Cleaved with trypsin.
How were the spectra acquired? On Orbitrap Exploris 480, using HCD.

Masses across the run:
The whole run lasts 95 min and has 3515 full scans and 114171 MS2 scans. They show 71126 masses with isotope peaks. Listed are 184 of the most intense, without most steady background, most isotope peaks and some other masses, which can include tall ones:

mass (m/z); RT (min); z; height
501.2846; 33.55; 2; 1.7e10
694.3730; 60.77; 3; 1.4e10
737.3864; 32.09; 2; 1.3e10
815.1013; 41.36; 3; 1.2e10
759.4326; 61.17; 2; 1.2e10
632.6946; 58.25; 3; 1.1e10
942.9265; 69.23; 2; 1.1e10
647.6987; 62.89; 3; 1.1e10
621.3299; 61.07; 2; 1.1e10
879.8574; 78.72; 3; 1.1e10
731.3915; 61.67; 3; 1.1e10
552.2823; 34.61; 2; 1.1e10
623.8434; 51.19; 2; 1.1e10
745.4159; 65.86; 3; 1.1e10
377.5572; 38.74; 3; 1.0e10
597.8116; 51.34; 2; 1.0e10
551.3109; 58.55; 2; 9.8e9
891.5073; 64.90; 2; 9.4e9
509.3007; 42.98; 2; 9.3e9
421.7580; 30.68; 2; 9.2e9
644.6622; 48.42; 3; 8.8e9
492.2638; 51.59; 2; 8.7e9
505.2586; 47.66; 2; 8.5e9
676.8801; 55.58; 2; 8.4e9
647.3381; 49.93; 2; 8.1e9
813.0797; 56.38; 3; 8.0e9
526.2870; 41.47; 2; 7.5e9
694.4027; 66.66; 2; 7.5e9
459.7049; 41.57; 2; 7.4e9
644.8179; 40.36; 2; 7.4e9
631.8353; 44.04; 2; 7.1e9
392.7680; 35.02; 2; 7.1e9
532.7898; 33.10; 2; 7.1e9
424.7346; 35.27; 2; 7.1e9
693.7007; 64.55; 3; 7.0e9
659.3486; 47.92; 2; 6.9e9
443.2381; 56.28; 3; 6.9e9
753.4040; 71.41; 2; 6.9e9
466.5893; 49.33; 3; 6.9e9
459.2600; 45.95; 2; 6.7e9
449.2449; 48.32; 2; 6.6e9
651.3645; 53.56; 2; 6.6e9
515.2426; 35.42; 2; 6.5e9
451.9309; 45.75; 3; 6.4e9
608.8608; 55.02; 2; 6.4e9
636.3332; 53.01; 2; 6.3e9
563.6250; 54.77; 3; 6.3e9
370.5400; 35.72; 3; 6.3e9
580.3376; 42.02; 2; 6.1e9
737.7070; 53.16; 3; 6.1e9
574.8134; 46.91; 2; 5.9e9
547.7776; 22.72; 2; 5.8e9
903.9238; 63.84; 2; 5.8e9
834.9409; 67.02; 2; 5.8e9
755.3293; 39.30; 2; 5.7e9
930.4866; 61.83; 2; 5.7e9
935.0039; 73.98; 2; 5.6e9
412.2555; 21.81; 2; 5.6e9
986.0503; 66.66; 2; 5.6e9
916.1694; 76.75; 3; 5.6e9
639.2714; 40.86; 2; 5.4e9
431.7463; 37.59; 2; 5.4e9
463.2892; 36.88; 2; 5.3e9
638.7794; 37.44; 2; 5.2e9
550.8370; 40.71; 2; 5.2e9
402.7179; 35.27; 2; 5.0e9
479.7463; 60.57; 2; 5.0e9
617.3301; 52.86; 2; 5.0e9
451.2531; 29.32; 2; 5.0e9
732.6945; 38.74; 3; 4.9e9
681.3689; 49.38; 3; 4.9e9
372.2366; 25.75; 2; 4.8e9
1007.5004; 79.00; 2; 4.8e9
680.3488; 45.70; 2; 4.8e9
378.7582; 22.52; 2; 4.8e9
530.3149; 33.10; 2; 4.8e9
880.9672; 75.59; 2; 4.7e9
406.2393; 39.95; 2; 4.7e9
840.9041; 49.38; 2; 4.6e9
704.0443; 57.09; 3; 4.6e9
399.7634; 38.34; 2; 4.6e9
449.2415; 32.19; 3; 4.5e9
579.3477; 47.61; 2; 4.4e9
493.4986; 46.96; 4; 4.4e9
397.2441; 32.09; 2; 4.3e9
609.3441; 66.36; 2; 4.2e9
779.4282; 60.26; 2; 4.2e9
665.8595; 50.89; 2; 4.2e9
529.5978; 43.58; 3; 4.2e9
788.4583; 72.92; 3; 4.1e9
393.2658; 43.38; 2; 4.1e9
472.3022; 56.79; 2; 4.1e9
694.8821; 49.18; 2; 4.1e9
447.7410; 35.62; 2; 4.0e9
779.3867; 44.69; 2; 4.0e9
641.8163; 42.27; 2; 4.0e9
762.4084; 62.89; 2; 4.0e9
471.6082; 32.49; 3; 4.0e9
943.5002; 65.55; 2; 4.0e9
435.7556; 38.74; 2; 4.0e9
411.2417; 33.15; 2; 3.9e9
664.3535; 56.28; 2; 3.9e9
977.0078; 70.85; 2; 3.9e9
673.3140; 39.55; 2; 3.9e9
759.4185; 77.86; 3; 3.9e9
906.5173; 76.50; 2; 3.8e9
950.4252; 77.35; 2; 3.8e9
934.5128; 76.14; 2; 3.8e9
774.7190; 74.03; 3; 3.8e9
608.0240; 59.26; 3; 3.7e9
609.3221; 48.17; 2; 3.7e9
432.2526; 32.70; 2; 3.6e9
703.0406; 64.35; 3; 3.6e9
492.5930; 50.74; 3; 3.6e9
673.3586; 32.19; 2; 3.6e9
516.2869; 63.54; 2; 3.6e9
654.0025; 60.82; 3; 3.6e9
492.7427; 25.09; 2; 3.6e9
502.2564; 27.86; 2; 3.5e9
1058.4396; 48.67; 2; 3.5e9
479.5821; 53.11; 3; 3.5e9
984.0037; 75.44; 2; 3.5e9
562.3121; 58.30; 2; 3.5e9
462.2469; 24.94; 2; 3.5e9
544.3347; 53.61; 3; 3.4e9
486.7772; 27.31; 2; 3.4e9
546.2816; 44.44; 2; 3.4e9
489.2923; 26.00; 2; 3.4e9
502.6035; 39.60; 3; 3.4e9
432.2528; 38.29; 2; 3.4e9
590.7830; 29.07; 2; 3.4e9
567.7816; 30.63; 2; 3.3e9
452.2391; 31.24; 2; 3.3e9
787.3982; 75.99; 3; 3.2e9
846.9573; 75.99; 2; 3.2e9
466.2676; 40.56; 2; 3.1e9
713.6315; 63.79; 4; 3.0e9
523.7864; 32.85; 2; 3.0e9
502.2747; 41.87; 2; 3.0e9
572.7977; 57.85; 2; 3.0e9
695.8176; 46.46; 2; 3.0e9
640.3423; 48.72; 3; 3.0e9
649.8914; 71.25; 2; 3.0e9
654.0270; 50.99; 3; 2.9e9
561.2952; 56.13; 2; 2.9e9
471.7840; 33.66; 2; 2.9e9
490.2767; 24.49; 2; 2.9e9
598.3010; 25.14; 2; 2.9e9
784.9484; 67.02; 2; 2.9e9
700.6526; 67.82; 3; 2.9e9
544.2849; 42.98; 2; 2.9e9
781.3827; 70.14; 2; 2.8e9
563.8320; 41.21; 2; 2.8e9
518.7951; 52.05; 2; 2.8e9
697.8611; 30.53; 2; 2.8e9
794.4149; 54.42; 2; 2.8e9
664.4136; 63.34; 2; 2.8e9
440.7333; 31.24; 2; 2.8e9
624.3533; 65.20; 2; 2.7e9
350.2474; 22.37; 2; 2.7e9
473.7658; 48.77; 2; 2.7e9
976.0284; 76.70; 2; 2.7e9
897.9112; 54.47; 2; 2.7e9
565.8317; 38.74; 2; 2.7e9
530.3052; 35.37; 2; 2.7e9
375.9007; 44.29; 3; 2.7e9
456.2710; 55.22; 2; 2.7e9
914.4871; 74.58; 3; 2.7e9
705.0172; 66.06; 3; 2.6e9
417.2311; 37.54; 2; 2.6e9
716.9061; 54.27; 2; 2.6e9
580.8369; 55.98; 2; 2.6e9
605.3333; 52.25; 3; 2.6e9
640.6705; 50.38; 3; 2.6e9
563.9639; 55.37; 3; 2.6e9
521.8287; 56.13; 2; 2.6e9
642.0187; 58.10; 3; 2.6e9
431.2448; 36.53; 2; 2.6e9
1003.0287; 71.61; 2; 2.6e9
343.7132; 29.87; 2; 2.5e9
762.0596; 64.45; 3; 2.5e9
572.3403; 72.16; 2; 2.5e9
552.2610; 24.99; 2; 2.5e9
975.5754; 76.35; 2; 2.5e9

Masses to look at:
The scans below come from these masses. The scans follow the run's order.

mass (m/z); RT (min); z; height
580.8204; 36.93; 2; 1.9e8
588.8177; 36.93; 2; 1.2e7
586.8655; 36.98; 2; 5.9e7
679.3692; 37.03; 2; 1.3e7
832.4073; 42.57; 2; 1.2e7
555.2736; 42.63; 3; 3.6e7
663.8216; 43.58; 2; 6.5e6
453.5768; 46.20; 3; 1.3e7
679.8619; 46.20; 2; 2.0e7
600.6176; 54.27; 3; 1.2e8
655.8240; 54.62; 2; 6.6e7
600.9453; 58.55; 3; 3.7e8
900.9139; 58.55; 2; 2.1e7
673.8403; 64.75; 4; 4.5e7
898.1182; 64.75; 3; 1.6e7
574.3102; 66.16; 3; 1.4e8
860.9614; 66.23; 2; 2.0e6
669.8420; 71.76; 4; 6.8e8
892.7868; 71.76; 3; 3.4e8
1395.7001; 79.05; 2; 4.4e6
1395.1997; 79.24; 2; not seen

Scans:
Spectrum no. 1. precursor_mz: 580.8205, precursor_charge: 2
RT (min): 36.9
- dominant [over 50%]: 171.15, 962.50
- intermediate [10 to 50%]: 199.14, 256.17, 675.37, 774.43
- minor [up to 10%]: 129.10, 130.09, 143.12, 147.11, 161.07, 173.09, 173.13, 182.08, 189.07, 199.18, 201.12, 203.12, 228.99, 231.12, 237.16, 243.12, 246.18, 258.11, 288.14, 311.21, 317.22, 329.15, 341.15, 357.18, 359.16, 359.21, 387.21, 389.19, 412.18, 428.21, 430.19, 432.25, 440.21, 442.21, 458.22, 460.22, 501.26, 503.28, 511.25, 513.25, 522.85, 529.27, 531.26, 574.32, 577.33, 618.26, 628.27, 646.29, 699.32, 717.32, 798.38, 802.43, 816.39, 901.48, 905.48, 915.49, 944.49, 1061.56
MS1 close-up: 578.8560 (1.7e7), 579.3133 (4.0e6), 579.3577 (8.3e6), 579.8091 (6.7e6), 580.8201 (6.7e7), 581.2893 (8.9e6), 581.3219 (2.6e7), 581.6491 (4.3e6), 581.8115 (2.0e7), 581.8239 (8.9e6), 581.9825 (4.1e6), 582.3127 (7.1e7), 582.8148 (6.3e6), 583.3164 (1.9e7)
Possible peptides:
1. VVGMVTAADAVK, probability 0.99
Annotated peaks: 129.10 [y1-H2O+], 130.09 [y1-NH3+], 147.11 [y1+], 161.07 [int. GM-CO], 171.15 [a2+], 173.09 [int. TA], 173.13 [int. VT-CO], 189.07 [int. GM], 199.14 [b2+], 201.12 [int. VT], 203.12 [int. MV-CO], 231.12 [int. MV], 246.18 [y2+], 256.17 [b3+], 258.11 [int. AAD], 288.14 [int. VGM], 317.22 [y3+], 329.15 [int. AADA], 357.18 [int. ADAV], 359.16 [int. TAAD], 359.21 [a4+], 387.21 [b4+], 389.19 [int. GMVT], 432.25 [y4+], 503.28 [y5+], 574.32 [y6+], 675.37 [y7+], 774.43 [y8+], 905.48 [y9+], 944.49 [y10-H2O+], 962.50 [y10+], 1061.56 [y11+]

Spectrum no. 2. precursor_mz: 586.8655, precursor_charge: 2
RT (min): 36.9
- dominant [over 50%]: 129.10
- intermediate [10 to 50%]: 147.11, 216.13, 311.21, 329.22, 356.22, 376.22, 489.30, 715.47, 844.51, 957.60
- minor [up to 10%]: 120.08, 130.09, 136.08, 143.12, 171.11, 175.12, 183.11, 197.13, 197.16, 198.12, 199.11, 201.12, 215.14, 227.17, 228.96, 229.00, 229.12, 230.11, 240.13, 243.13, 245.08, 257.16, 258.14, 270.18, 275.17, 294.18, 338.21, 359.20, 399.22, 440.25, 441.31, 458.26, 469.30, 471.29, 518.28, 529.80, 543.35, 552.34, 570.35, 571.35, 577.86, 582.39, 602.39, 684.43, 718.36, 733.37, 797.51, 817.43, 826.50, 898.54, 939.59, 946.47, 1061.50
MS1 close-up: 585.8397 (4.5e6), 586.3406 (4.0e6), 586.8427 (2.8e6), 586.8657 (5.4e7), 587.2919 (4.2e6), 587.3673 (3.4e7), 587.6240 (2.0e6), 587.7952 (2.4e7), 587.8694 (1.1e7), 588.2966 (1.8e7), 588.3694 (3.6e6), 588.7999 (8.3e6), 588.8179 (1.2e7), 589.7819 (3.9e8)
Possible peptides:
1. SKLELLLTQK, probability 0.99
Annotated peaks: 129.10 [y1-H2O+], 130.09 [y1-NH3+], 147.11 [y1+], 197.13 [int. LT-H2O], 198.12 [b2-H2O+], 199.11 [b2-NH3+], 215.14 [int. LT], 216.13 [b2+], 227.17 [int. LL], 230.11 [int. TQ], 243.13 [int. LE], 257.16 [y2-H2O+], 258.14 [y2-NH3+], 275.17 [y2+], 311.21 [b3-H2O+], 329.22 [b3+], 338.21 [int. LEL-H2O], 356.22 [int. LEL], 359.20 [y3-NH3+], 376.22 [y3+], 440.25 [b4-H2O+], 441.31 [int. LLLT], 458.26 [b4+], 469.30 [int. LELL], 471.29 [y4-H2O+], 489.30 [y4+], 543.35 [y9++], 571.35 [b5+], 577.86 [precursor-H2O++], 602.39 [y5+], 684.43 [b6+], 715.47 [y6+], 797.51 [b7+], 826.50 [y7-H2O+], 844.51 [y7+], 939.59 [y8-H2O+], 957.60 [y8+]

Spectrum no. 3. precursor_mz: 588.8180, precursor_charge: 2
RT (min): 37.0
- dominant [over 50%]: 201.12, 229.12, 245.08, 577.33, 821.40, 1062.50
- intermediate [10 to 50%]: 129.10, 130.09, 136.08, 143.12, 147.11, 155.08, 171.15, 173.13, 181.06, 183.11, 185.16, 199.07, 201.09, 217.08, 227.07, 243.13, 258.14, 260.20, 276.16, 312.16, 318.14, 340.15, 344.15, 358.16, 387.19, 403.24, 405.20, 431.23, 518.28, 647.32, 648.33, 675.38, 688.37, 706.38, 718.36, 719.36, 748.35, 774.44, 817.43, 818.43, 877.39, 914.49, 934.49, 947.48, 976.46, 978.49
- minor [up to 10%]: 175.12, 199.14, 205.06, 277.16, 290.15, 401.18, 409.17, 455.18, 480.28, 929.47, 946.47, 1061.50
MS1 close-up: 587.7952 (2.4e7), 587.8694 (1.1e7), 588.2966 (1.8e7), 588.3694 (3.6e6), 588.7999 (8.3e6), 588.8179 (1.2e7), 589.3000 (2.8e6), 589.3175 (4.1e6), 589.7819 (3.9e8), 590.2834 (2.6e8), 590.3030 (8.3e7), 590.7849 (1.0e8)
Against scan 1, this peptide measures about 15.99 Da heavier. Shared peaks include scan 1's b2+, y1+ and y8+. Shifted by that mass: that scan's y10+ to 978.49.
Possible peptides:
1. VVGM(+15.99)VTAADAVK, probability 0.90
Annotated peaks: 129.10 [y1-H2O+], 130.09 [y1-NH3+], 147.11 [y1+], 171.15 [a2+], 199.14 [b2+], 774.44 [y8+], 914.49 [y10-CH4SO+], 978.49 [y10+]
Likely interfering peptide: IDEVAELEEK (2+, m/z 587.80): 229.12 [b2+], 358.16 [b3+], 405.20 [y3+], 518.28 [y4+], 647.32 [y5+], 718.36 [y6+], 817.43 [y7+], 946.47 [y8+], 1061.50 [y9+]

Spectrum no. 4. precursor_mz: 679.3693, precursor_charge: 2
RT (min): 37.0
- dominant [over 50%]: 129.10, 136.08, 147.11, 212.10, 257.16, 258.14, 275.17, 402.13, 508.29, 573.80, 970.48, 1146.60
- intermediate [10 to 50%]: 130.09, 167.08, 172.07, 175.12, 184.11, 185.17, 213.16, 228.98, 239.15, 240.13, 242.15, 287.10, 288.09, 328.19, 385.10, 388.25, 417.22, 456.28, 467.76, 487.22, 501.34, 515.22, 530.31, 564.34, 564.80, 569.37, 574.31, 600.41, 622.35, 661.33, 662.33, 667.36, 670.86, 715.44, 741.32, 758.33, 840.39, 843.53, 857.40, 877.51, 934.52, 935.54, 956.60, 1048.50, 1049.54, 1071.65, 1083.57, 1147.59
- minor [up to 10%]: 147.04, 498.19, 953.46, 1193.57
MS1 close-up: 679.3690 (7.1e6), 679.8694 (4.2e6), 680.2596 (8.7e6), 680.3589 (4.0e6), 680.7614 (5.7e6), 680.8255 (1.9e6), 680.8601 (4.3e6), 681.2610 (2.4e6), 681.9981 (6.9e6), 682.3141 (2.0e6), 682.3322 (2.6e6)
Possible peptides:
1. NGDDIKDVLIQK, probability 0.99
Annotated peaks: 129.10 [y1-H2O+], 130.09 [y1-NH3+], 147.11 [y1+], 172.07 [b2+], 185.17 [int. VL-CO], 213.16 [int. VL], 242.15 [int. IQ], 257.16 [y2-H2O+], 258.14 [y2-NH3+], 275.17 [y2+], 287.10 [b3+], 328.19 [int. DVL], 385.10 [b4-NH3+], 388.25 [y3+], 402.13 [b4+], 456.28 [int. IKDV], 487.22 [a5+], 498.19 [b5-NH3+], 501.34 [y4+], 515.22 [b5+], 600.41 [y5+], 622.35 [y11++], 670.86 [precursor-NH3++], 715.44 [y6+], 741.32 [b7-NH3+], 758.33 [b7+], 840.39 [b8-NH3+], 843.53 [y7+], 857.40 [b8+], 953.46 [b9-NH3+], 956.60 [y8+], 970.48 [b9+], 1071.65 [y9+], 1083.57 [b10+]

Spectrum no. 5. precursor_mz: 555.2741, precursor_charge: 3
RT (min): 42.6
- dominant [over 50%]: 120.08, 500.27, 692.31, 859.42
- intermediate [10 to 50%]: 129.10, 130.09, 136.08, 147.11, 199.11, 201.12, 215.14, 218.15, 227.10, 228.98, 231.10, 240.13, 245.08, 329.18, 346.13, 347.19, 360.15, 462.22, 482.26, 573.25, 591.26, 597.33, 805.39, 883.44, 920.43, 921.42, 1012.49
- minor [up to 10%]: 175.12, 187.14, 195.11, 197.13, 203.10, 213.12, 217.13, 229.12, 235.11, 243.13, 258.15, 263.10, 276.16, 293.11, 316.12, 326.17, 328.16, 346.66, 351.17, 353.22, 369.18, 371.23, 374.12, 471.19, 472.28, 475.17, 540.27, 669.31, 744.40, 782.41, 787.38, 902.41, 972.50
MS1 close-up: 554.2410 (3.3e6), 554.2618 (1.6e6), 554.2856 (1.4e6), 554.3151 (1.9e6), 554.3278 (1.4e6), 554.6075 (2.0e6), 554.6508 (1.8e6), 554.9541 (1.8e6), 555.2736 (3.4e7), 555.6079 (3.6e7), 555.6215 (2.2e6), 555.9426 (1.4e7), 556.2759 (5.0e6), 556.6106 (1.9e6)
Possible peptides:
1. KEIEPFDLSE(+14.02)DEAK, probability 0.30
Annotated peaks: 120.08 [imm(F)], 129.10 [y1-H2O+], 130.09 [y1-NH3+], 147.11 [y1+], 199.11 [int. EP-CO], 201.12 [y2-NH3+], 203.10 [int. SE(+14.02)-CO], 215.14 [int. EI-CO], 218.15 [y2+], 227.10 [int. EP], 229.12 [int. DL], 231.10 [int. SE(+14.02)], 235.11 [int. FD-CO], 240.13 [b2-H2O+], 243.13 [int. EI], 245.08 [int. DE], 258.15 [b2+], 263.10 [int. FD], 316.12 [int. DEA], 329.18 [y3-H2O+], 346.13 [int. SE(+14.02)D], 346.66 [y6++], 347.19 [y3+], 353.22 [b3-H2O+], 360.15 [int. PFD], 371.23 [b3+], 462.22 [y4+], 472.28 [a4+], 475.17 [int. SE(+14.02)DE], 482.26 [b4-H2O+], 500.27 [b4+], 597.33 [b5+], 692.31 [y6+], 744.40 [b6+], 787.38 [y7-H2O+], 805.39 [y7+], 859.42 [b7+], 902.41 [y8-H2O+], 920.43 [y8+], 972.50 [b8+]

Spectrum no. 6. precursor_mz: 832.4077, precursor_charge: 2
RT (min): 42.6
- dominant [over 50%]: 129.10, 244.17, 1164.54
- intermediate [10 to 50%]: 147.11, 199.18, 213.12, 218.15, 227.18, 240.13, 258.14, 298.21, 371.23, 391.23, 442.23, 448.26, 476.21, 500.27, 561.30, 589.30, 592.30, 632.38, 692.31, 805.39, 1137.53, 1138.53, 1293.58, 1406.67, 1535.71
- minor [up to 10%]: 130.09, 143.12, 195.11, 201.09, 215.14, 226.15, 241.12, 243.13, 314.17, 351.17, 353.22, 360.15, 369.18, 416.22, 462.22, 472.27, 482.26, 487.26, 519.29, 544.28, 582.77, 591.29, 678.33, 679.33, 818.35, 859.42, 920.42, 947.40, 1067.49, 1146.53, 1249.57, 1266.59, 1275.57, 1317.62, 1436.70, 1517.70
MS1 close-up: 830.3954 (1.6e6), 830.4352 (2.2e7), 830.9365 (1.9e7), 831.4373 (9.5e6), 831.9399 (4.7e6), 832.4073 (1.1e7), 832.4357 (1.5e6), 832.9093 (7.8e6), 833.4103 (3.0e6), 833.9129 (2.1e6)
Possible peptides:
1. KEIEPFDLSE(+14.02)DEAK, probability 0.80
2. KEIEPFDLSED(+14.02)EAK, probability 0.10
The fragments leave the site open.
Annotated peaks for the leading candidate: 129.10 [y1-H2O+], 130.09 [y1-NH3+], 147.11 [y1+], 201.09 [int. EA], 215.14 [int. EI-CO], 218.15 [y2+], 240.13 [b2-H2O+], 241.12 [b2-NH3+], 243.13 [int. EI], 258.14 [b2+], 353.22 [b3-H2O+], 360.15 [int. PFD], 371.23 [b3+], 462.22 [y4+], 482.26 [b4-H2O+], 487.26 [int. IEPF], 500.27 [b4+], 582.77 [y10++], 692.31 [y6+], 805.39 [y7+], 859.42 [b7+], 920.42 [y8+], 1067.49 [y9+], 1146.53 [y10-H2O+], 1164.54 [y10+], 1275.57 [y11-H2O+], 1293.58 [y11+], 1317.62 [b11+], 1406.67 [y12+], 1517.70 [b13+], 1535.71 [y13+]

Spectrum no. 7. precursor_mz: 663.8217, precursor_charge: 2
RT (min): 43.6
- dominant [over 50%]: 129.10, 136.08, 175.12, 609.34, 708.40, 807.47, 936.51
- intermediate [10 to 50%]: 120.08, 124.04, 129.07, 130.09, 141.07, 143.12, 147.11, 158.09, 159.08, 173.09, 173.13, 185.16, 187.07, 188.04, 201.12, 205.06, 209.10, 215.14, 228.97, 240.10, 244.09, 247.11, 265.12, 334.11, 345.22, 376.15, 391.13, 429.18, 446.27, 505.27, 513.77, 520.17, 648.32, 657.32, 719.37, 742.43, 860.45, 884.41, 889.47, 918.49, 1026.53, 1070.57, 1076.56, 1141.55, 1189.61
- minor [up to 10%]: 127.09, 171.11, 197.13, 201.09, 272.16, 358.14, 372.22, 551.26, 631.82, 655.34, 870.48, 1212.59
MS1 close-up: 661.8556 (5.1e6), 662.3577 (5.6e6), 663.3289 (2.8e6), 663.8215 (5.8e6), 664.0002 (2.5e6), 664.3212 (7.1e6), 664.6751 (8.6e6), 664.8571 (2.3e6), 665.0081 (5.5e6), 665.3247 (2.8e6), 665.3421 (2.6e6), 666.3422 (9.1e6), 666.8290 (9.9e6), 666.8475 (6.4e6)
Possible peptides:
1. DAGM(+15.99)EVVYTGLR, probability 0.99
Annotated peaks: 129.07 [int. AG], 136.08 [imm(Y)], 143.12 [int. GL-CO], 158.09 [y1-NH3+], 159.08 [a2+], 171.11 [int. GL], 175.12 [y1+], 187.07 [b2+], 205.06 [int. GM(+15.99)], 244.09 [b3+], 247.11 [int. YT-H2O], 265.12 [int. YT], 272.16 [int. TGL], 334.11 [int. GM(+15.99)E], 345.22 [y3+], 376.15 [int. M(+15.99)EV], 391.13 [b4+], 446.27 [y4+], 520.17 [b5+], 609.34 [y5+], 631.82 [precursor-CH4SO++], 708.40 [y6+], 807.47 [y7+], 936.51 [y8+]

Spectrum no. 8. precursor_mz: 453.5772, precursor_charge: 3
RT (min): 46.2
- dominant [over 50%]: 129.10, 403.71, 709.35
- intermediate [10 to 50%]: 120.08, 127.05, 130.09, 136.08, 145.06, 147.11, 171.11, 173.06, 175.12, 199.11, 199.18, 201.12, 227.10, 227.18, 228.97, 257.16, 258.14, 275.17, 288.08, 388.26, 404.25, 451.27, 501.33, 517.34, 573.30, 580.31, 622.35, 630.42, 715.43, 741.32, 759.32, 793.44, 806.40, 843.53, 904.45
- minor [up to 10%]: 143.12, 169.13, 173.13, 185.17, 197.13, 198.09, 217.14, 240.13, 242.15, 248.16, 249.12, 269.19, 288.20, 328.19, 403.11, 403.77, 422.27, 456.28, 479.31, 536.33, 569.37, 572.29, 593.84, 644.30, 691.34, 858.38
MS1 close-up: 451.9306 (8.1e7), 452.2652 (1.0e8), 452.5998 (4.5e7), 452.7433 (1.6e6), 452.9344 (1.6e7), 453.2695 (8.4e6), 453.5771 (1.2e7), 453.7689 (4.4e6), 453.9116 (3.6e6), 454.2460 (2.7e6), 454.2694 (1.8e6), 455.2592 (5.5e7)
Against scan 4, this peptide measures about 0.99 Da heavier. The peaks in common include that scan's y1+, y2+, y3+, y4+, y6+, y7+ and y11++. Moved by the same mass: that scan's b2+ to 173.06, b3+ to 288.08, b4+ to 403.11, b7+ to 759.32, b8+ to 858.38.
Possible peptides:
1. N(+0.98)GDDIKDVLIQK, probability 0.99
Annotated peaks: 129.10 [y1-H2O+], 130.09 [y1-NH3+], 145.06 [a2+], 147.11 [y1+], 173.06 [b2+], 257.16 [y2-H2O+], 258.14 [y2-NH3+], 275.17 [y2+], 288.08 [b3+], 328.19 [int. DVL], 388.26 [y3+], 403.11 [b4+], 422.27 [y7++], 456.28 [int. IKDV], 501.33 [y4+], 536.33 [y9++], 593.84 [y10++], 622.35 [y11++], 644.30 [b6+], 715.43 [y6+], 759.32 [b7+], 843.53 [y7+], 858.38 [b8+]

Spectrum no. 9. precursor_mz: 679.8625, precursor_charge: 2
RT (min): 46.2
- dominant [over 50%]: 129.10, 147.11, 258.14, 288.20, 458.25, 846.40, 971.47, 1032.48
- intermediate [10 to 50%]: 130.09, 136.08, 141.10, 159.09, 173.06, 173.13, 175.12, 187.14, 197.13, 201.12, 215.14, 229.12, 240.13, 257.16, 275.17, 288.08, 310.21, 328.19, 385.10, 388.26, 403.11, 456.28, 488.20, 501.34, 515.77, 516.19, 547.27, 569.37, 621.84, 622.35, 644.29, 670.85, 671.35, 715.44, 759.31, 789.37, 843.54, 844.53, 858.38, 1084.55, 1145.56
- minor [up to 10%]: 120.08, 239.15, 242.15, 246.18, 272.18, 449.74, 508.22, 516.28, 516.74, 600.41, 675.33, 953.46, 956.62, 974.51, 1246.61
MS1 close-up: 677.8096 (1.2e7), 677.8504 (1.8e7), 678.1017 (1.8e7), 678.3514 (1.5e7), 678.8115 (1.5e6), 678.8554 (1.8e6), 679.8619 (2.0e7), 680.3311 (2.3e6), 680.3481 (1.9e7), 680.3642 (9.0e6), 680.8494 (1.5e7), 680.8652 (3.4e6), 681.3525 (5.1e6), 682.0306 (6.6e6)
The same neutral mass as scan 8, at another charge and at about the same time. Shared peaks include that scan's b8+, y1+, y2+, y3+, y4+, y6+, y7+ and y11++.
Possible peptides:
1. N(+0.98)GDDIKDVLIQK, probability 0.99
Annotated peaks: 129.10 [y1-H2O+], 130.09 [y1-NH3+], 147.11 [y1+], 173.06 [b2+], 257.16 [y2-H2O+], 258.14 [y2-NH3+], 275.17 [y2+], 288.08 [b3+], 328.19 [int. DVL], 385.10 [b4-H2O+], 388.26 [y3+], 403.11 [b4+], 456.28 [int. IKDV], 488.20 [a5+], 501.34 [y4+], 516.19 [b5+], 600.41 [y5+], 622.35 [y11++], 644.29 [b6+], 670.85 [precursor-H2O++], 671.35 [precursor-NH3++], 715.44 [y6+], 759.31 [b7+], 843.54 [y7+], 858.38 [b8+], 953.46 [b9-H2O+], 971.47 [b9+], 1084.55 [b10+]

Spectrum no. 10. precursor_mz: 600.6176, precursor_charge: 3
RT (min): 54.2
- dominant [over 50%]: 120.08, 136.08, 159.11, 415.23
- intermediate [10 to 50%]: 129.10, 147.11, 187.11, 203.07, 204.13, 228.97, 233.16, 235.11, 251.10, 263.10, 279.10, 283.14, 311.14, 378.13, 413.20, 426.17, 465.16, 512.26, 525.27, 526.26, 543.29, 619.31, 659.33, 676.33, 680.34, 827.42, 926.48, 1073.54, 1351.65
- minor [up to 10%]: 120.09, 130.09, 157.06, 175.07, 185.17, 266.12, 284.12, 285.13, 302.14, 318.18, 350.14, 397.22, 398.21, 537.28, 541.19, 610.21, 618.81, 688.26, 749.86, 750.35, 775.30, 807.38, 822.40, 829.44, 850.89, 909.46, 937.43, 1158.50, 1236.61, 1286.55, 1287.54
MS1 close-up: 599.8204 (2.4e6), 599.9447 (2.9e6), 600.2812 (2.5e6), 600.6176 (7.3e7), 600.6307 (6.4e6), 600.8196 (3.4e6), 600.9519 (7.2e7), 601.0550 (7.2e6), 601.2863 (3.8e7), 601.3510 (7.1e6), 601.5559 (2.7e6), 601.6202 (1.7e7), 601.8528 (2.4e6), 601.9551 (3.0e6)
Possible peptides:
1. VSDFDYFVFHQPNGK, probability 0.99
Annotated peaks: 120.08 [imm(F)], 129.10 [y1-H2O+], 130.09 [y1-NH3+], 136.08 [imm(Y)], 147.11 [y1+], 159.11 [a2+], 175.07 [int. SD-CO], 187.11 [b2+], 203.07 [int. SD], 204.13 [y2+], 235.11 [int. DF-CO], 251.10 [int. DY-CO], 263.10 [int. DF], 266.12 [int. HQ], 279.10 [int. DY], 283.14 [int. YF-CO], 284.12 [b3-H2O+], 285.13 [int. FH], 302.14 [b3+], 311.14 [int. YF], 318.18 [y3+], 378.13 [int. DFD], 397.22 [y4-H2O+], 398.21 [y4-NH3+], 413.20 [int. FHQ], 415.23 [y4+], 426.17 [int. FDY], 465.16 [int. SDFD], 512.26 [int. VFHQ], 526.26 [y5-NH3+], 537.28 [y9++], 541.19 [int. DFDY], 543.29 [y5+], 618.81 [y10++], 619.31 [y10++ M+1], 676.33 [y11++], 680.34 [y6+], 749.86 [y12++], 807.38 [y13++], 827.42 [y7+], 850.89 [y14++], 909.46 [y8-NH3+], 926.48 [y8+], 1073.54 [y9+], 1236.61 [y10+], 1351.65 [y11+]

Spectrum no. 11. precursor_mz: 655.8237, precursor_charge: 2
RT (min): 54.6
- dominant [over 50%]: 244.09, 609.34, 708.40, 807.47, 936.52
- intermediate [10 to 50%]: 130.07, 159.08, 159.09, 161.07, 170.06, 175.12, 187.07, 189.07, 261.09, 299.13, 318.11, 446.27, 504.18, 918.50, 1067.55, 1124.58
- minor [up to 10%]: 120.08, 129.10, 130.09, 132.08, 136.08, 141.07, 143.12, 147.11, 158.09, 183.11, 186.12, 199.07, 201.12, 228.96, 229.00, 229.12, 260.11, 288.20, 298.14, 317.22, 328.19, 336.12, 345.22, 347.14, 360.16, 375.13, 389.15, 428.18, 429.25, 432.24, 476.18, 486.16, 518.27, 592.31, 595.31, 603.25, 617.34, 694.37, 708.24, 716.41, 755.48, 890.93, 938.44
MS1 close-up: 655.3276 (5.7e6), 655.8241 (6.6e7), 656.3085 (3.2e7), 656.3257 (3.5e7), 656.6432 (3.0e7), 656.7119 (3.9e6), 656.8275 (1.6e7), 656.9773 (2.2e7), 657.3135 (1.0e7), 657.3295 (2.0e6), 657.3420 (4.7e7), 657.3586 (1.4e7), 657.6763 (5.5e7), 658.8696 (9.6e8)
Compared with scan 7, this peptide measures about 16.00 Da lighter. The peaks in common include scan 7's b3+, y1+, y3+, y4+, y5+, y6+, y7+ and y8+. Moved by the same mass: that scan's b4+ to 375.13, b5+ to 504.18.
Possible peptides:
1. DAGMEVVYTGLR, probability 0.99
Annotated peaks: 136.08 [imm(Y)], 158.09 [y1-NH3+], 159.08 [a2+], 161.07 [int. GM-CO], 175.12 [y1+], 187.07 [b2+], 189.07 [int. GM], 201.12 [int. EV-CO], 229.12 [int. EV], 244.09 [b3+], 260.11 [int. AGM], 261.09 [int. ME], 288.20 [y2+], 318.11 [int. GME], 345.22 [y3+], 360.16 [int. MEV], 375.13 [b4+], 389.15 [int. AGME], 429.25 [y4-NH3+], 446.27 [y4+], 476.18 [a5+], 486.16 [b5-H2O+], 504.18 [b5+], 592.31 [y5-NH3+], 603.25 [b6+], 609.34 [y5+], 708.40 [y6+], 807.47 [y7+], 918.50 [y8-H2O+], 936.52 [y8+], 1067.55 [y9+], 1124.58 [y10+]

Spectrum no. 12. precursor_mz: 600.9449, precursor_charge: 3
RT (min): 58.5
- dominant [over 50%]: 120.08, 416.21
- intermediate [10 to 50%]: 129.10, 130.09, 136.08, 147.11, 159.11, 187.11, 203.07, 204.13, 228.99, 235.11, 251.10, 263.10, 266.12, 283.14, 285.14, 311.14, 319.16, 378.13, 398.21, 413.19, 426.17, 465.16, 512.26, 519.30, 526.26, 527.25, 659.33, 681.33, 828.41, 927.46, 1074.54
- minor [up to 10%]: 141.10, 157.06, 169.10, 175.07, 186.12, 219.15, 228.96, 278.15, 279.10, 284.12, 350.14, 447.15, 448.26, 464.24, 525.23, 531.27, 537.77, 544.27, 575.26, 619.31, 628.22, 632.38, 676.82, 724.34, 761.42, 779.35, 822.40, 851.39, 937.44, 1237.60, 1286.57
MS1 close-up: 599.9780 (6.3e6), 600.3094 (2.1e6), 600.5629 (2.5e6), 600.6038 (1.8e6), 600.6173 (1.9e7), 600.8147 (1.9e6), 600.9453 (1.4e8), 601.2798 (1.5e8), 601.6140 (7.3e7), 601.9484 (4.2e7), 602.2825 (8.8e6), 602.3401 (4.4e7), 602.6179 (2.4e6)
Compared with scan 10, the neutral mass is about 0.98 Da heavier. Shared peaks include that scan's b2+, y1+ and y2+. Moved by the same mass: scan 10's y3+ to 319.16, y4+ to 416.21, y5+ to 544.27, y6+ to 681.33, y7+ to 828.41.
Possible peptides:
1. VSDFDYFVFHQPN(+0.98)GK, probability 0.99
Annotated peaks: 120.08 [imm(F)], 129.10 [y1-H2O+], 130.09 [y1-NH3+], 136.08 [imm(Y)], 147.11 [y1+], 159.11 [a2+], 169.10 [b2-H2O+], 175.07 [int. SD-CO], 186.12 [y2-H2O+], 187.11 [b2+], 203.07 [int. SD], 204.13 [y2+], 235.11 [int. DF-CO], 251.10 [int. DY-CO], 263.10 [int. DF], 266.12 [int. HQ], 279.10 [int. DY], 283.14 [int. YF-CO], 284.12 [b3-H2O+], 285.14 [int. FH], 311.14 [int. YF], 319.16 [y3+], 350.14 [int. SDF], 378.13 [int. DFD], 398.21 [y4-H2O+], 413.19 [int. FHQ], 416.21 [y4+], 426.17 [int. FDY], 464.24 [y8++], 465.16 [int. SDFD], 512.26 [int. VFHQ], 525.23 [int. DYFV], 527.25 [y5-NH3+], 531.27 [int. FVFH], 537.77 [y9++], 544.27 [y5+], 619.31 [y10++], 676.82 [y11++], 681.33 [y6+], 828.41 [y7+], 851.39 [y14++], 927.46 [y8+], 1074.54 [y9+], 1237.60 [y10+]

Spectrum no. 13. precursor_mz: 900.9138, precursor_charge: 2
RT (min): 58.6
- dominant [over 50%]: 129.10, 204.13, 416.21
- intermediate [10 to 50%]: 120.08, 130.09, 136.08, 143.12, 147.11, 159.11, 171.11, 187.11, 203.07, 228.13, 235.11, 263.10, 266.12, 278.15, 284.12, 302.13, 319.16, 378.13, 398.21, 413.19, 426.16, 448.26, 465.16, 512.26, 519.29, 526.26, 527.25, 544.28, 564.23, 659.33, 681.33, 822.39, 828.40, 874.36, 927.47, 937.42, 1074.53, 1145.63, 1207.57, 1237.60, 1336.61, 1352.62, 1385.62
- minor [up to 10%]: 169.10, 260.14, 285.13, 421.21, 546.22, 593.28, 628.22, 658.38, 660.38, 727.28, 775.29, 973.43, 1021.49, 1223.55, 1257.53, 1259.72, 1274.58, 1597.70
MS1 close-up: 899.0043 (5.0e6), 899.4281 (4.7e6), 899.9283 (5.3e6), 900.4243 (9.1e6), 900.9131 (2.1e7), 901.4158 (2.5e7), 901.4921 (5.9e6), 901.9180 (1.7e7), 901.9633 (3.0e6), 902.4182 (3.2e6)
Same neutral mass as scan 12, in a different charge state and at about the same time. Shared peaks include scan 12's y3+, y4+, y5+, y6+, y7+, y8+, y9+ and y10+.
Possible peptides:
1. VSDFDYFVFHQPN(+0.98)GK, probability 0.99
Annotated peaks: 120.08 [imm(F)], 129.10 [y1-H2O+], 130.09 [y1-NH3+], 136.08 [imm(Y)], 147.11 [y1+], 159.11 [a2+], 169.10 [b2-H2O+], 187.11 [b2+], 203.07 [int. SD], 204.13 [y2+], 235.11 [int. DF-CO], 263.10 [int. DF], 266.12 [int. HQ], 284.12 [b3-H2O+], 285.13 [int. FH], 302.13 [b3+], 319.16 [y3+], 378.13 [int. DFD], 398.21 [y4-H2O+], 413.19 [int. FHQ], 416.21 [y4+], 426.16 [int. FDY], 465.16 [int. SDFD], 512.26 [int. VFHQ], 527.25 [y5-NH3+], 544.28 [y5+], 546.22 [b5-H2O+], 564.23 [b5+], 681.33 [y6+], 828.40 [y7+], 874.36 [b7+], 927.47 [y8+], 973.43 [b8+], 1074.53 [y9+], 1237.60 [y10+], 1352.62 [y11+], 1385.62 [b11+], 1597.70 [b13+]

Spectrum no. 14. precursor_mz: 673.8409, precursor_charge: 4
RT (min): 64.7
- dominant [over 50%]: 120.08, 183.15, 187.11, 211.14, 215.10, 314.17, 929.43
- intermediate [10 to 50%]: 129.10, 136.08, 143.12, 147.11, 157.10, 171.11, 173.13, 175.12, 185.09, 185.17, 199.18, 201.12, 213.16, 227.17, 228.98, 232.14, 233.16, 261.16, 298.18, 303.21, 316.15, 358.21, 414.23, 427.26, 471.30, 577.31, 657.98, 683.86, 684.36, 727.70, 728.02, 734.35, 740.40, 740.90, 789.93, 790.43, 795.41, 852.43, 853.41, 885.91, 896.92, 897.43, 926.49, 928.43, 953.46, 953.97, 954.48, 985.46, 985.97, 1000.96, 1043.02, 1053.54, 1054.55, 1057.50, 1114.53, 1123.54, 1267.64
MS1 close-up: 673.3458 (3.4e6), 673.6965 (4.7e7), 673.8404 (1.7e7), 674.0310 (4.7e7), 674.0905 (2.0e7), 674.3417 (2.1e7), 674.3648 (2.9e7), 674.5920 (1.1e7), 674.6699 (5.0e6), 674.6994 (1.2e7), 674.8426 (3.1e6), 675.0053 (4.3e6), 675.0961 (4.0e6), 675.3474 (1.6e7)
Possible peptides:
1. DVVLSPILSGIM(+15.99)AHESVGHPFEADR, probability 0.90
Annotated peaks: 120.08 [imm(F)], 175.12 [y1+], 187.11 [a2+], 215.10 [b2+], 298.18 [int. LSP], 314.17 [b3+], 427.26 [b4+], 734.35 [y6+], 928.43 [y8+], 1114.53 [y10+]

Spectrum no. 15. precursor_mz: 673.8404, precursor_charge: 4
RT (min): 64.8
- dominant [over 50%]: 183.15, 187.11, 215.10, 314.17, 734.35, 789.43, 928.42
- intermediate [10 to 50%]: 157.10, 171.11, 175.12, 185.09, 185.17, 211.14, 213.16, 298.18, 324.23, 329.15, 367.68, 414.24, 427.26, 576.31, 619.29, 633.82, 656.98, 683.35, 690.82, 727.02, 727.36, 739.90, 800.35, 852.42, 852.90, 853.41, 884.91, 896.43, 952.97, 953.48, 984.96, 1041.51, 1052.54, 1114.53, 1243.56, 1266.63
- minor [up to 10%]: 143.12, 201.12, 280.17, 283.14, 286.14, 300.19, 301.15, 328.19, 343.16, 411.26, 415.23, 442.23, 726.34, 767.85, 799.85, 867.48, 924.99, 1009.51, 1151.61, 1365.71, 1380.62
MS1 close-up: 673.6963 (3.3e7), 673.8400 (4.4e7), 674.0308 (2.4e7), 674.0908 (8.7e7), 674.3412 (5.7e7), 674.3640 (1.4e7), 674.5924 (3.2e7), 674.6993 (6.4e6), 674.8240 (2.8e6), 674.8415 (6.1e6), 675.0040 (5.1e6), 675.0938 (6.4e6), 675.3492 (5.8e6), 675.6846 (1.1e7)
The same precursor as scan 14 and at about the same time. Shared peaks include that scan's b2+, b3+, b4+, y1+, y6+, y8+ and y10+.
Possible peptides:
1. DVVLSPILSGIM(+15.99)AHESVGHPFEADR, probability 0.99
Annotated peaks: 143.12 [int. GI-CO], 157.10 [int. VG], 171.11 [int. GI], 175.12 [y1+], 183.15 [int. PI-CO], 185.09 [int. SP], 185.17 [int. VL-CO], 187.11 [a2+], 201.12 [int. LS], 211.14 [int. PI], 213.16 [int. VL], 215.10 [b2+], 280.17 [int. LSP-H2O], 298.18 [int. LSP], 300.19 [int. VLS], 314.17 [b3+], 324.23 [int. PIL], 367.68 [y6++], 411.26 [int. LSPI], 427.26 [b4+], 619.29 [y17+++], 656.98 [y18+++], 690.82 [y12++], 726.34 [y13++], 727.02 [y20+++], 727.36 [y20+++ M+1], 734.35 [y6+], 767.85 [y14-CH4SO++], 799.85 [y14++], 800.35 [y14++ M+1], 852.90 [y16-CH4SO++], 884.91 [y16++], 928.42 [y8+], 952.97 [y18-CH4SO++], 984.96 [y18++], 1009.51 [y19-CH4SO++], 1041.51 [y19++], 1114.53 [y10+], 1243.56 [y11+], 1380.62 [y12+]

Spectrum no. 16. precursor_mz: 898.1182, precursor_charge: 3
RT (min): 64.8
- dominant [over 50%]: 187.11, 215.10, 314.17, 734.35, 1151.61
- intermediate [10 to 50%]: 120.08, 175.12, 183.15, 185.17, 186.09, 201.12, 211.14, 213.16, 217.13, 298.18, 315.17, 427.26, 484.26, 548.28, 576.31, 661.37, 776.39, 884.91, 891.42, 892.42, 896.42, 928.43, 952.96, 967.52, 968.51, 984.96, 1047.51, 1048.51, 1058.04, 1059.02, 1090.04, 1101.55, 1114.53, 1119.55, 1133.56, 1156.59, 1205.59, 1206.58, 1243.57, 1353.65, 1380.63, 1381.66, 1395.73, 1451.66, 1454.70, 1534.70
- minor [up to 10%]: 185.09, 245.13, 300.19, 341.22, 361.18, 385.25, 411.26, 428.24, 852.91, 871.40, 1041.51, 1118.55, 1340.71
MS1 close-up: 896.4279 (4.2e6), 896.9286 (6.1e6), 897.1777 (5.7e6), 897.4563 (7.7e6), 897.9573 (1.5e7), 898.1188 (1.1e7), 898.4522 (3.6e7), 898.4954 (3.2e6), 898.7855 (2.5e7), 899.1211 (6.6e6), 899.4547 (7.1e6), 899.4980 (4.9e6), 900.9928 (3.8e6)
Same neutral mass as scan 15, in a different charge state and at about the same time. Recurring here: that scan's y6+, y8+, y10+, y11+, y12+, y16++, y18++ and y19++.
Possible peptides:
1. DVVLSPILSGIM(+15.99)AHESVGHPFEADR, probability 0.99
Annotated peaks: 120.08 [imm(F)], 175.12 [y1+], 183.15 [int. PI-CO], 185.09 [int. SP], 185.17 [int. VL-CO], 187.11 [a2+], 201.12 [int. LS], 211.14 [int. PI], 213.16 [int. VL], 215.10 [b2+], 217.13 [int. PF-CO], 245.13 [int. PF], 298.18 [int. LSP], 300.19 [int. VLS], 314.17 [b3+], 361.18 [y3+], 411.26 [int. LSPI], 427.26 [b4+], 734.35 [y6+], 852.91 [y16-CH4SO++], 871.40 [y7+], 884.91 [y16++], 928.43 [y8+], 952.96 [y18-CH4SO++], 984.96 [y18++], 1041.51 [y19++], 1058.04 [y20-CH4SO++], 1090.04 [y20++], 1101.55 [y21-CH4SO++], 1114.53 [y10+], 1133.56 [y21++], 1243.57 [y11+], 1380.63 [y12+], 1451.66 [y13+], 1534.70 [y14-CH4SO+]

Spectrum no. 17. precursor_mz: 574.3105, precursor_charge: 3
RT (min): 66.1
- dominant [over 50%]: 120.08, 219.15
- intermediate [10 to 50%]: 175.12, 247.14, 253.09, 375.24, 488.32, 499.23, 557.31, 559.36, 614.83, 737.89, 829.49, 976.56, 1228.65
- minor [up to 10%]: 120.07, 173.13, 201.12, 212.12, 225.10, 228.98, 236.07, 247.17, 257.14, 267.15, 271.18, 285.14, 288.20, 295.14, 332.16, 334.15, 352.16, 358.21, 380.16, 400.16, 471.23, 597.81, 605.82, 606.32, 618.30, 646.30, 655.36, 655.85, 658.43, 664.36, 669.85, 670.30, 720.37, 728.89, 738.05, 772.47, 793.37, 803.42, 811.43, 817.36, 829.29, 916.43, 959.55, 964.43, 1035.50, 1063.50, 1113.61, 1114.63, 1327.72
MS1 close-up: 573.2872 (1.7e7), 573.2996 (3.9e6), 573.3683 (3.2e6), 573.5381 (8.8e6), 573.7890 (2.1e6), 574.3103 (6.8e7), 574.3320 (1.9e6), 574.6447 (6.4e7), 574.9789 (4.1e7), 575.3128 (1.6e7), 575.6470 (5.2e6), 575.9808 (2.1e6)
Possible peptides:
1. VFFVDHFGNVALSLR, probability 0.99
Annotated peaks: 120.08 [imm(F)], 173.13 [int. LS-CO], 175.12 [y1+], 201.12 [int. LS], 219.15 [a2+], 225.10 [int. DH-CO], 247.14 [b2+], 253.09 [int. DH], 257.14 [int. HF-CO], 267.15 [int. FF-CO], 271.18 [y2-NH3+], 285.14 [int. HF], 288.20 [y2+], 295.14 [int. FF], 352.16 [int. VDH], 358.21 [y3-NH3+], 375.24 [y3+], 400.16 [int. DHF], 488.32 [y4+], 499.23 [int. FVDH], 557.31 [y10++], 559.36 [y5+], 605.82 [y11-H2O++], 606.32 [y11-H2O++ M+1], 614.83 [y11++], 655.36 [y12-H2O++], 658.43 [y6+], 664.36 [y12++], 728.89 [y13-H2O++], 737.89 [y13++], 772.47 [y7+], 811.43 [y14++], 829.49 [y8+], 976.56 [y9+], 1035.50 [a9+], 1063.50 [b9+], 1113.61 [y10+], 1228.65 [y11+], 1327.72 [y12+]

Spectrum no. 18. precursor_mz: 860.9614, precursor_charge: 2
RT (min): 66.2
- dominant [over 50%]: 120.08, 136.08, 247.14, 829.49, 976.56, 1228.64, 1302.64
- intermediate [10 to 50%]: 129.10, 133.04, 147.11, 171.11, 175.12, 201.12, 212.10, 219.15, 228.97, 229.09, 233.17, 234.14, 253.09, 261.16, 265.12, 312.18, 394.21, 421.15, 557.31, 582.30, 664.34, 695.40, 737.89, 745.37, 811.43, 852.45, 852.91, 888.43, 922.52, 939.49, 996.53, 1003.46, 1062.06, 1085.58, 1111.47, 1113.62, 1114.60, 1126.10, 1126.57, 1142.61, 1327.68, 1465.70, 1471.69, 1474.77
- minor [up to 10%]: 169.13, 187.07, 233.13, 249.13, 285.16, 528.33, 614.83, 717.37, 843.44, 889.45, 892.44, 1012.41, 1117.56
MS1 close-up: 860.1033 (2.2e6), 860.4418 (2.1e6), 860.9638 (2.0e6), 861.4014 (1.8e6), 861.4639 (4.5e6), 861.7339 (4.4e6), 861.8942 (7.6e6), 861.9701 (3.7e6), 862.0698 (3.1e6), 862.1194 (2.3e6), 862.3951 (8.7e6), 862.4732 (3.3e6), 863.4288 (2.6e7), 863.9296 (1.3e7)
The same neutral mass as scan 17, at another charge and at about the same time. Recurring here: scan 17's y8+, y9+, y10+, y10++, y11+, y11++, y13++ and y14++.
Possible peptides:
1. VFFVDHFGNVALSLR, probability 0.99
Annotated peaks: 120.08 [imm(F)], 171.11 [int. VA], 175.12 [y1+], 201.12 [int. LS], 219.15 [a2+], 247.14 [b2+], 253.09 [int. DH], 285.16 [int. NVA], 394.21 [b3+], 557.31 [y10++], 614.83 [y11++], 717.37 [b13++], 737.89 [y13++], 745.37 [b6+], 811.43 [y14++], 829.49 [y8+], 852.45 [precursor-NH3++], 892.44 [b7+], 976.56 [y9+], 1113.62 [y10+], 1228.64 [y11+], 1474.77 [y13+]
Likely interfering peptide: C(+57.02)PYC(+57.02)GYNIIYMIR (2+, m/z 861.89): 421.15 [b3+], 582.30 [y4+], 695.40 [y5+], 922.52 [y7+], 1085.58 [y8+], 1142.61 [y9+], 1302.64 [y10+], 1465.70 [y11+]

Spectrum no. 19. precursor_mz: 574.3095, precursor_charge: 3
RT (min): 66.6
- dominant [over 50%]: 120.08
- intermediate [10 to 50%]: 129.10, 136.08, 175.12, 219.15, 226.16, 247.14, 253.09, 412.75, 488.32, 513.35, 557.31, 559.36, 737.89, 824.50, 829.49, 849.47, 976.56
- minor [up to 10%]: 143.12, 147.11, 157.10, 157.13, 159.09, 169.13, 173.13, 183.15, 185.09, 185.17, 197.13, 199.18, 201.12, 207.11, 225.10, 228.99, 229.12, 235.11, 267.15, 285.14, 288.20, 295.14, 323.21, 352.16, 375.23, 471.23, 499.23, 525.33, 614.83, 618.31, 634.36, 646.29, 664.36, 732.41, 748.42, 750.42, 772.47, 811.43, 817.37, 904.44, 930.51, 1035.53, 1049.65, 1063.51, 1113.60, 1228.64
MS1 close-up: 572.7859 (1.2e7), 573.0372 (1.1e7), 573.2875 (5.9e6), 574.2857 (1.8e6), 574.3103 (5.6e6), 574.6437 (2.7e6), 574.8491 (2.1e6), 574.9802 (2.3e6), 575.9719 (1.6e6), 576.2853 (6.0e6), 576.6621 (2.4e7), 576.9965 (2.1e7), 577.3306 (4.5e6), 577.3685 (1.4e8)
The same neutral mass as scan 18, at another charge and at about the same time. The peaks in common include scan 18's y8+, y9+, y10+, y10++, y11+, y11++, y13++ and y14++.
Possible peptides:
1. VFFVDHFGNVALSLR, probability 0.99
Annotated peaks: 120.08 [imm(F)], 173.13 [int. LS-CO], 175.12 [y1+], 201.12 [int. LS], 219.15 [a2+], 225.10 [int. DH-CO], 247.14 [b2+], 253.09 [int. DH], 267.15 [int. FF-CO], 285.14 [int. HF], 288.20 [y2+], 295.14 [int. FF], 352.16 [int. VDH], 375.23 [y3+], 488.32 [y4+], 499.23 [int. FVDH], 557.31 [y10++], 559.36 [y5+], 614.83 [y11++], 664.36 [y12++], 737.89 [y13++], 772.47 [y7+], 811.43 [y14++], 829.49 [y8+], 976.56 [y9+], 1063.51 [b9+], 1113.60 [y10+], 1228.64 [y11+]

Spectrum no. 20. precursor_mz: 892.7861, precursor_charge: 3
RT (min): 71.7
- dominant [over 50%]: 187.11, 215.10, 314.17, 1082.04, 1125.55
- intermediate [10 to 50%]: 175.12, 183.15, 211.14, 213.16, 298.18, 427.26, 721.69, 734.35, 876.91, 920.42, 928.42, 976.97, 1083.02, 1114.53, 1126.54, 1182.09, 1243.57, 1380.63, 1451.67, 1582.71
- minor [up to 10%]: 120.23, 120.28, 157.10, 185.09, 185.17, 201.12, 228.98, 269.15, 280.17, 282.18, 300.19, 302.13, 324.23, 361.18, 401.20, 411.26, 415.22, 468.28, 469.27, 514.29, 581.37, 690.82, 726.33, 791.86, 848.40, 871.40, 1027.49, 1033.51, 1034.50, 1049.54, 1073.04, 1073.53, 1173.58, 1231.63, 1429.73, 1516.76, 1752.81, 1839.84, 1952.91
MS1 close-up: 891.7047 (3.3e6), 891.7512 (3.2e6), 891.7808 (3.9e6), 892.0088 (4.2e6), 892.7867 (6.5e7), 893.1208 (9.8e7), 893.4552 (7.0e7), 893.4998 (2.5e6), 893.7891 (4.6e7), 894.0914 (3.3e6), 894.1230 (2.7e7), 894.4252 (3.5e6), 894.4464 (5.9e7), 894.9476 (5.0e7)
Against scan 15, this peptide measures about 16.00 Da lighter. Shared peaks include scan 15's y1+, y6+, y8+, y10+, y11+, y12+, y12++ and y13++. Moved by the same mass, divided by the ion's charge: that scan's y14++ to 791.86, y16++ to 876.91, y18++ to 976.97, y19++ to 1033.51.
Possible peptides:
1. DVVLSPILSGIMAHESVGHPFEADR, probability 0.99
Annotated peaks: 157.10 [int. VG], 175.12 [y1+], 183.15 [int. PI-CO], 185.09 [int. SP], 185.17 [int. VL-CO], 187.11 [a2+], 201.12 [int. LS], 211.14 [int. PI], 213.16 [int. VL], 215.10 [b2+], 280.17 [int. LSP-H2O], 282.18 [int. VLS-H2O], 298.18 [int. LSP], 300.19 [int. VLS], 314.17 [b3+], 324.23 [int. PIL], 361.18 [y3+], 411.26 [int. LSPI], 427.26 [b4+], 468.28 [int. PILSG], 514.29 [b5+], 690.82 [y12++], 726.33 [y13++], 734.35 [y6+], 791.86 [y14++], 848.40 [y15++], 871.40 [y7+], 876.91 [y16++], 920.42 [y17++], 928.42 [y8+], 976.97 [y18++], 1027.49 [y9+], 1033.51 [y19++], 1073.53 [y20-NH3++], 1082.04 [y20++], 1114.53 [y10+], 1125.55 [y21++], 1173.58 [y22-NH3++], 1182.09 [y22++], 1231.63 [y23++], 1243.57 [y11+], 1380.63 [y12+], 1451.67 [y13+], 1582.71 [y14+], 1752.81 [y16+], 1839.84 [y17+]

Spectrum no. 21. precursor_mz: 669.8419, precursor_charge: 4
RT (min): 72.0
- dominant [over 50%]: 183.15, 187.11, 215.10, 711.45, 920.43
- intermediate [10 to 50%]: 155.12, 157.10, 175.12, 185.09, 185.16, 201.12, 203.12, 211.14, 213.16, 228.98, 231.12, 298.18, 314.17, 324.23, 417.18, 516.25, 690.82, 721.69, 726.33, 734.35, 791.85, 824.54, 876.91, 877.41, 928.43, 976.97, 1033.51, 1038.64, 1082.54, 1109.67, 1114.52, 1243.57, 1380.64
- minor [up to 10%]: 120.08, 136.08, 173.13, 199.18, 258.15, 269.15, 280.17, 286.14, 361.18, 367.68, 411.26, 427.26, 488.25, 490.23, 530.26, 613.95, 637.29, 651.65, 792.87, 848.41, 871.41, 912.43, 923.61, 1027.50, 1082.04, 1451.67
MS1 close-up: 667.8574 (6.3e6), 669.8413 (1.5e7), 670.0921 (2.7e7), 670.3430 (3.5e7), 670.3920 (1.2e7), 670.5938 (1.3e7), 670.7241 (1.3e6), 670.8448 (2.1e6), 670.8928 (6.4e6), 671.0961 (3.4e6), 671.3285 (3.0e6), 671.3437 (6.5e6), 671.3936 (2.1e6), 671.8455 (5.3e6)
Same neutral mass as scan 20, at another charge and at about the same time. Shared peaks include that scan's y13++, y14++, y15++, y16++, y17++, y18++, y19++ and y20++.
Possible peptides:
1. DVVLSPILSGIMAHESVGHPFEADR, probability 0.99
Annotated peaks: 120.08 [imm(F)], 157.10 [int. VG], 173.13 [int. LS-CO], 175.12 [y1+], 183.15 [int. PI-CO], 185.09 [int. SP], 185.16 [int. VL-CO], 187.11 [a2+], 201.12 [int. LS], 211.14 [int. PI], 213.16 [int. VL], 215.10 [b2+], 258.15 [int. LSG], 280.17 [int. LSP-H2O], 298.18 [int. LSP], 314.17 [b3+], 324.23 [int. PIL], 361.18 [y3+], 367.68 [y6++], 411.26 [int. LSPI], 427.26 [b4+], 490.23 [y4+], 613.95 [y17+++], 637.29 [y5+], 651.65 [y18+++], 690.82 [y12++], 721.69 [y20+++], 726.33 [y13++], 734.35 [y6+], 791.85 [y14++], 848.41 [y15++], 871.41 [y7+], 876.91 [y16++], 877.41 [y16++ M+1], 920.43 [y17++], 928.43 [y8+], 976.97 [y18++], 1027.50 [y9+], 1033.51 [y19++], 1082.04 [y20++], 1082.54 [y20++ M+1], 1114.52 [y10+], 1243.57 [y11+], 1380.64 [y12+], 1451.67 [y13+]

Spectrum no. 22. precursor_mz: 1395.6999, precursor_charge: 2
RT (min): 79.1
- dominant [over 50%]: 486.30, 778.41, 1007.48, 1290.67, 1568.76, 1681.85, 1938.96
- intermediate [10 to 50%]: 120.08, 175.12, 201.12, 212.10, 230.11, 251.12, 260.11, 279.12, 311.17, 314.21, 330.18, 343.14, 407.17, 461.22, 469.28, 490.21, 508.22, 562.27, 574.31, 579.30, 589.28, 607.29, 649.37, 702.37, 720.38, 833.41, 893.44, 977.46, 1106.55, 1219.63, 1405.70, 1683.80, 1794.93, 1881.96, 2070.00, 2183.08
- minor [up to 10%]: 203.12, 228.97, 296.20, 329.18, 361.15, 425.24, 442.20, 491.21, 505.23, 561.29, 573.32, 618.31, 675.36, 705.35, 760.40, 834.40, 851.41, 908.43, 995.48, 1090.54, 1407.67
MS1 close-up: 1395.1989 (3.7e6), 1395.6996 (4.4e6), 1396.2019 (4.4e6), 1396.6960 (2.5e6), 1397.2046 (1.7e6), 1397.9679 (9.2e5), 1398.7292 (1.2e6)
Possible peptides:
1. FMQTVLMGSIIYDALVNDEYPTIR picked at isotope +1, probability 0.99
Annotated peaks: 120.08 [imm(F)], 175.12 [y1+], 201.12 [int. TV], 212.10 [int. QT-H2O], 230.11 [int. QT], 251.12 [a2+], 260.11 [int. MQ], 279.12 [b2+], 296.20 [int. TVL-H2O], 311.17 [int. QTV-H2O], 314.21 [int. TVL], 329.18 [int. QTV], 407.17 [b3+], 469.28 [y4-NH3+], 486.30 [y4+], 490.21 [b4-H2O+], 508.22 [b4+], 579.30 [a5+], 589.28 [b5-H2O+], 607.29 [b5+], 649.37 [y5+], 702.37 [b6-H2O+], 720.38 [b6+], 760.40 [y6-H2O+], 778.41 [y6+], 833.41 [b7-H2O+], 834.40 [b7-NH3+], 851.41 [b7+], 893.44 [y7+], 908.43 [b8+], 977.46 [b9-H2O+], 995.48 [b9+], 1007.48 [y8+], 1090.54 [b10-H2O+], 1106.55 [y9+], 1219.63 [y10+], 1290.67 [y11+], 1405.70 [y12+], 1568.76 [y13+], 1681.85 [y14+], 1794.93 [y15+], 1881.96 [y16+], 1938.96 [y17+], 2070.00 [y18+], 2183.08 [y19+]

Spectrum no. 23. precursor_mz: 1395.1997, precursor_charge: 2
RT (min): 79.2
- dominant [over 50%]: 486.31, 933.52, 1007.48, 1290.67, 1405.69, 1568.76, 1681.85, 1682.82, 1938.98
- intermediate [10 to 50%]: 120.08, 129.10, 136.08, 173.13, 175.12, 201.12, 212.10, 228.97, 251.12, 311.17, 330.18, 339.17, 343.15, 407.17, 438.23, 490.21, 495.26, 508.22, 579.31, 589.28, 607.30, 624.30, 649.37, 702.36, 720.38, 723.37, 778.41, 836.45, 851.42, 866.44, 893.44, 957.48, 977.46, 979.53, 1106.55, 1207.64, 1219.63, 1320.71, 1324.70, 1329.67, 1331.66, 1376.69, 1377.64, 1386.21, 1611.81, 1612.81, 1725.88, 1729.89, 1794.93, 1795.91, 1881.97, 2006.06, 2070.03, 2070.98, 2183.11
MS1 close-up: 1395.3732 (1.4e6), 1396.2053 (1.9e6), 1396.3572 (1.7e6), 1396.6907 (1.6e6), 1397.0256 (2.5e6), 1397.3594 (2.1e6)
Possible peptides:
1. FMQTVLMGSIIYDALVNDEYPTIR, probability 0.99
Annotated peaks: 120.08 [imm(F)], 136.08 [imm(Y)], 173.13 [int. TV-CO], 175.12 [y1+], 201.12 [int. TV], 251.12 [a2+], 407.17 [b3+], 486.31 [y4+], 490.21 [b4-H2O+], 508.22 [b4+], 589.28 [b5-H2O+], 607.30 [b5+], 649.37 [y5+], 702.36 [b6-H2O+], 720.38 [b6+], 778.41 [y6+], 851.42 [b7+], 893.44 [y7+], 977.46 [b9-H2O+], 1007.48 [y8+], 1106.55 [y9+], 1219.63 [y10+], 1290.67 [y11+], 1386.21 [precursor-H2O++], 1405.69 [y12+], 1568.76 [y13+], 1681.85 [y14+], 1794.93 [y15+], 1881.97 [y16+], 1938.98 [y17+], 2070.03 [y18+], 2183.11 [y19+]

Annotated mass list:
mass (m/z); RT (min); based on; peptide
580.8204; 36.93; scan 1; VVGMVTAADAVK
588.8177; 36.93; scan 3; VVGM(+15.99)VTAADAVK
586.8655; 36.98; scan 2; SKLELLLTQK
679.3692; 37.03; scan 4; NGDDIKDVLIQK
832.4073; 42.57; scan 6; KEIEPFDLSE(+14.02)DEAK (site uncertain)
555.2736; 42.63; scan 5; KEIEPFDLSE(+14.02)DEAK (only a guess)
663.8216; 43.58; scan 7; DAGM(+15.99)EVVYTGLR
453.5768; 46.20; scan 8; N(+0.98)GDDIKDVLIQK
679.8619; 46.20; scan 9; N(+0.98)GDDIKDVLIQK
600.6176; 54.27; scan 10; VSDFDYFVFHQPNGK
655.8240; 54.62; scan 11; DAGMEVVYTGLR
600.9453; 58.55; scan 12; VSDFDYFVFHQPN(+0.98)GK
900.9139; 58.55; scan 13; VSDFDYFVFHQPN(+0.98)GK
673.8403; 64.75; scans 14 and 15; DVVLSPILSGIM(+15.99)AHESVGHPFEADR
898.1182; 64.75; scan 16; DVVLSPILSGIM(+15.99)AHESVGHPFEADR
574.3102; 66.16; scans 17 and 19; VFFVDHFGNVALSLR
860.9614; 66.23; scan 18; VFFVDHFGNVALSLR
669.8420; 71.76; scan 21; DVVLSPILSGIMAHESVGHPFEADR
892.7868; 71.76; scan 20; DVVLSPILSGIMAHESVGHPFEADR
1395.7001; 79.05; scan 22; FMQTVLMGSIIYDALVNDEYPTIR picked at isotope +1
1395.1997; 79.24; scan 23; FMQTVLMGSIIYDALVNDEYPTIR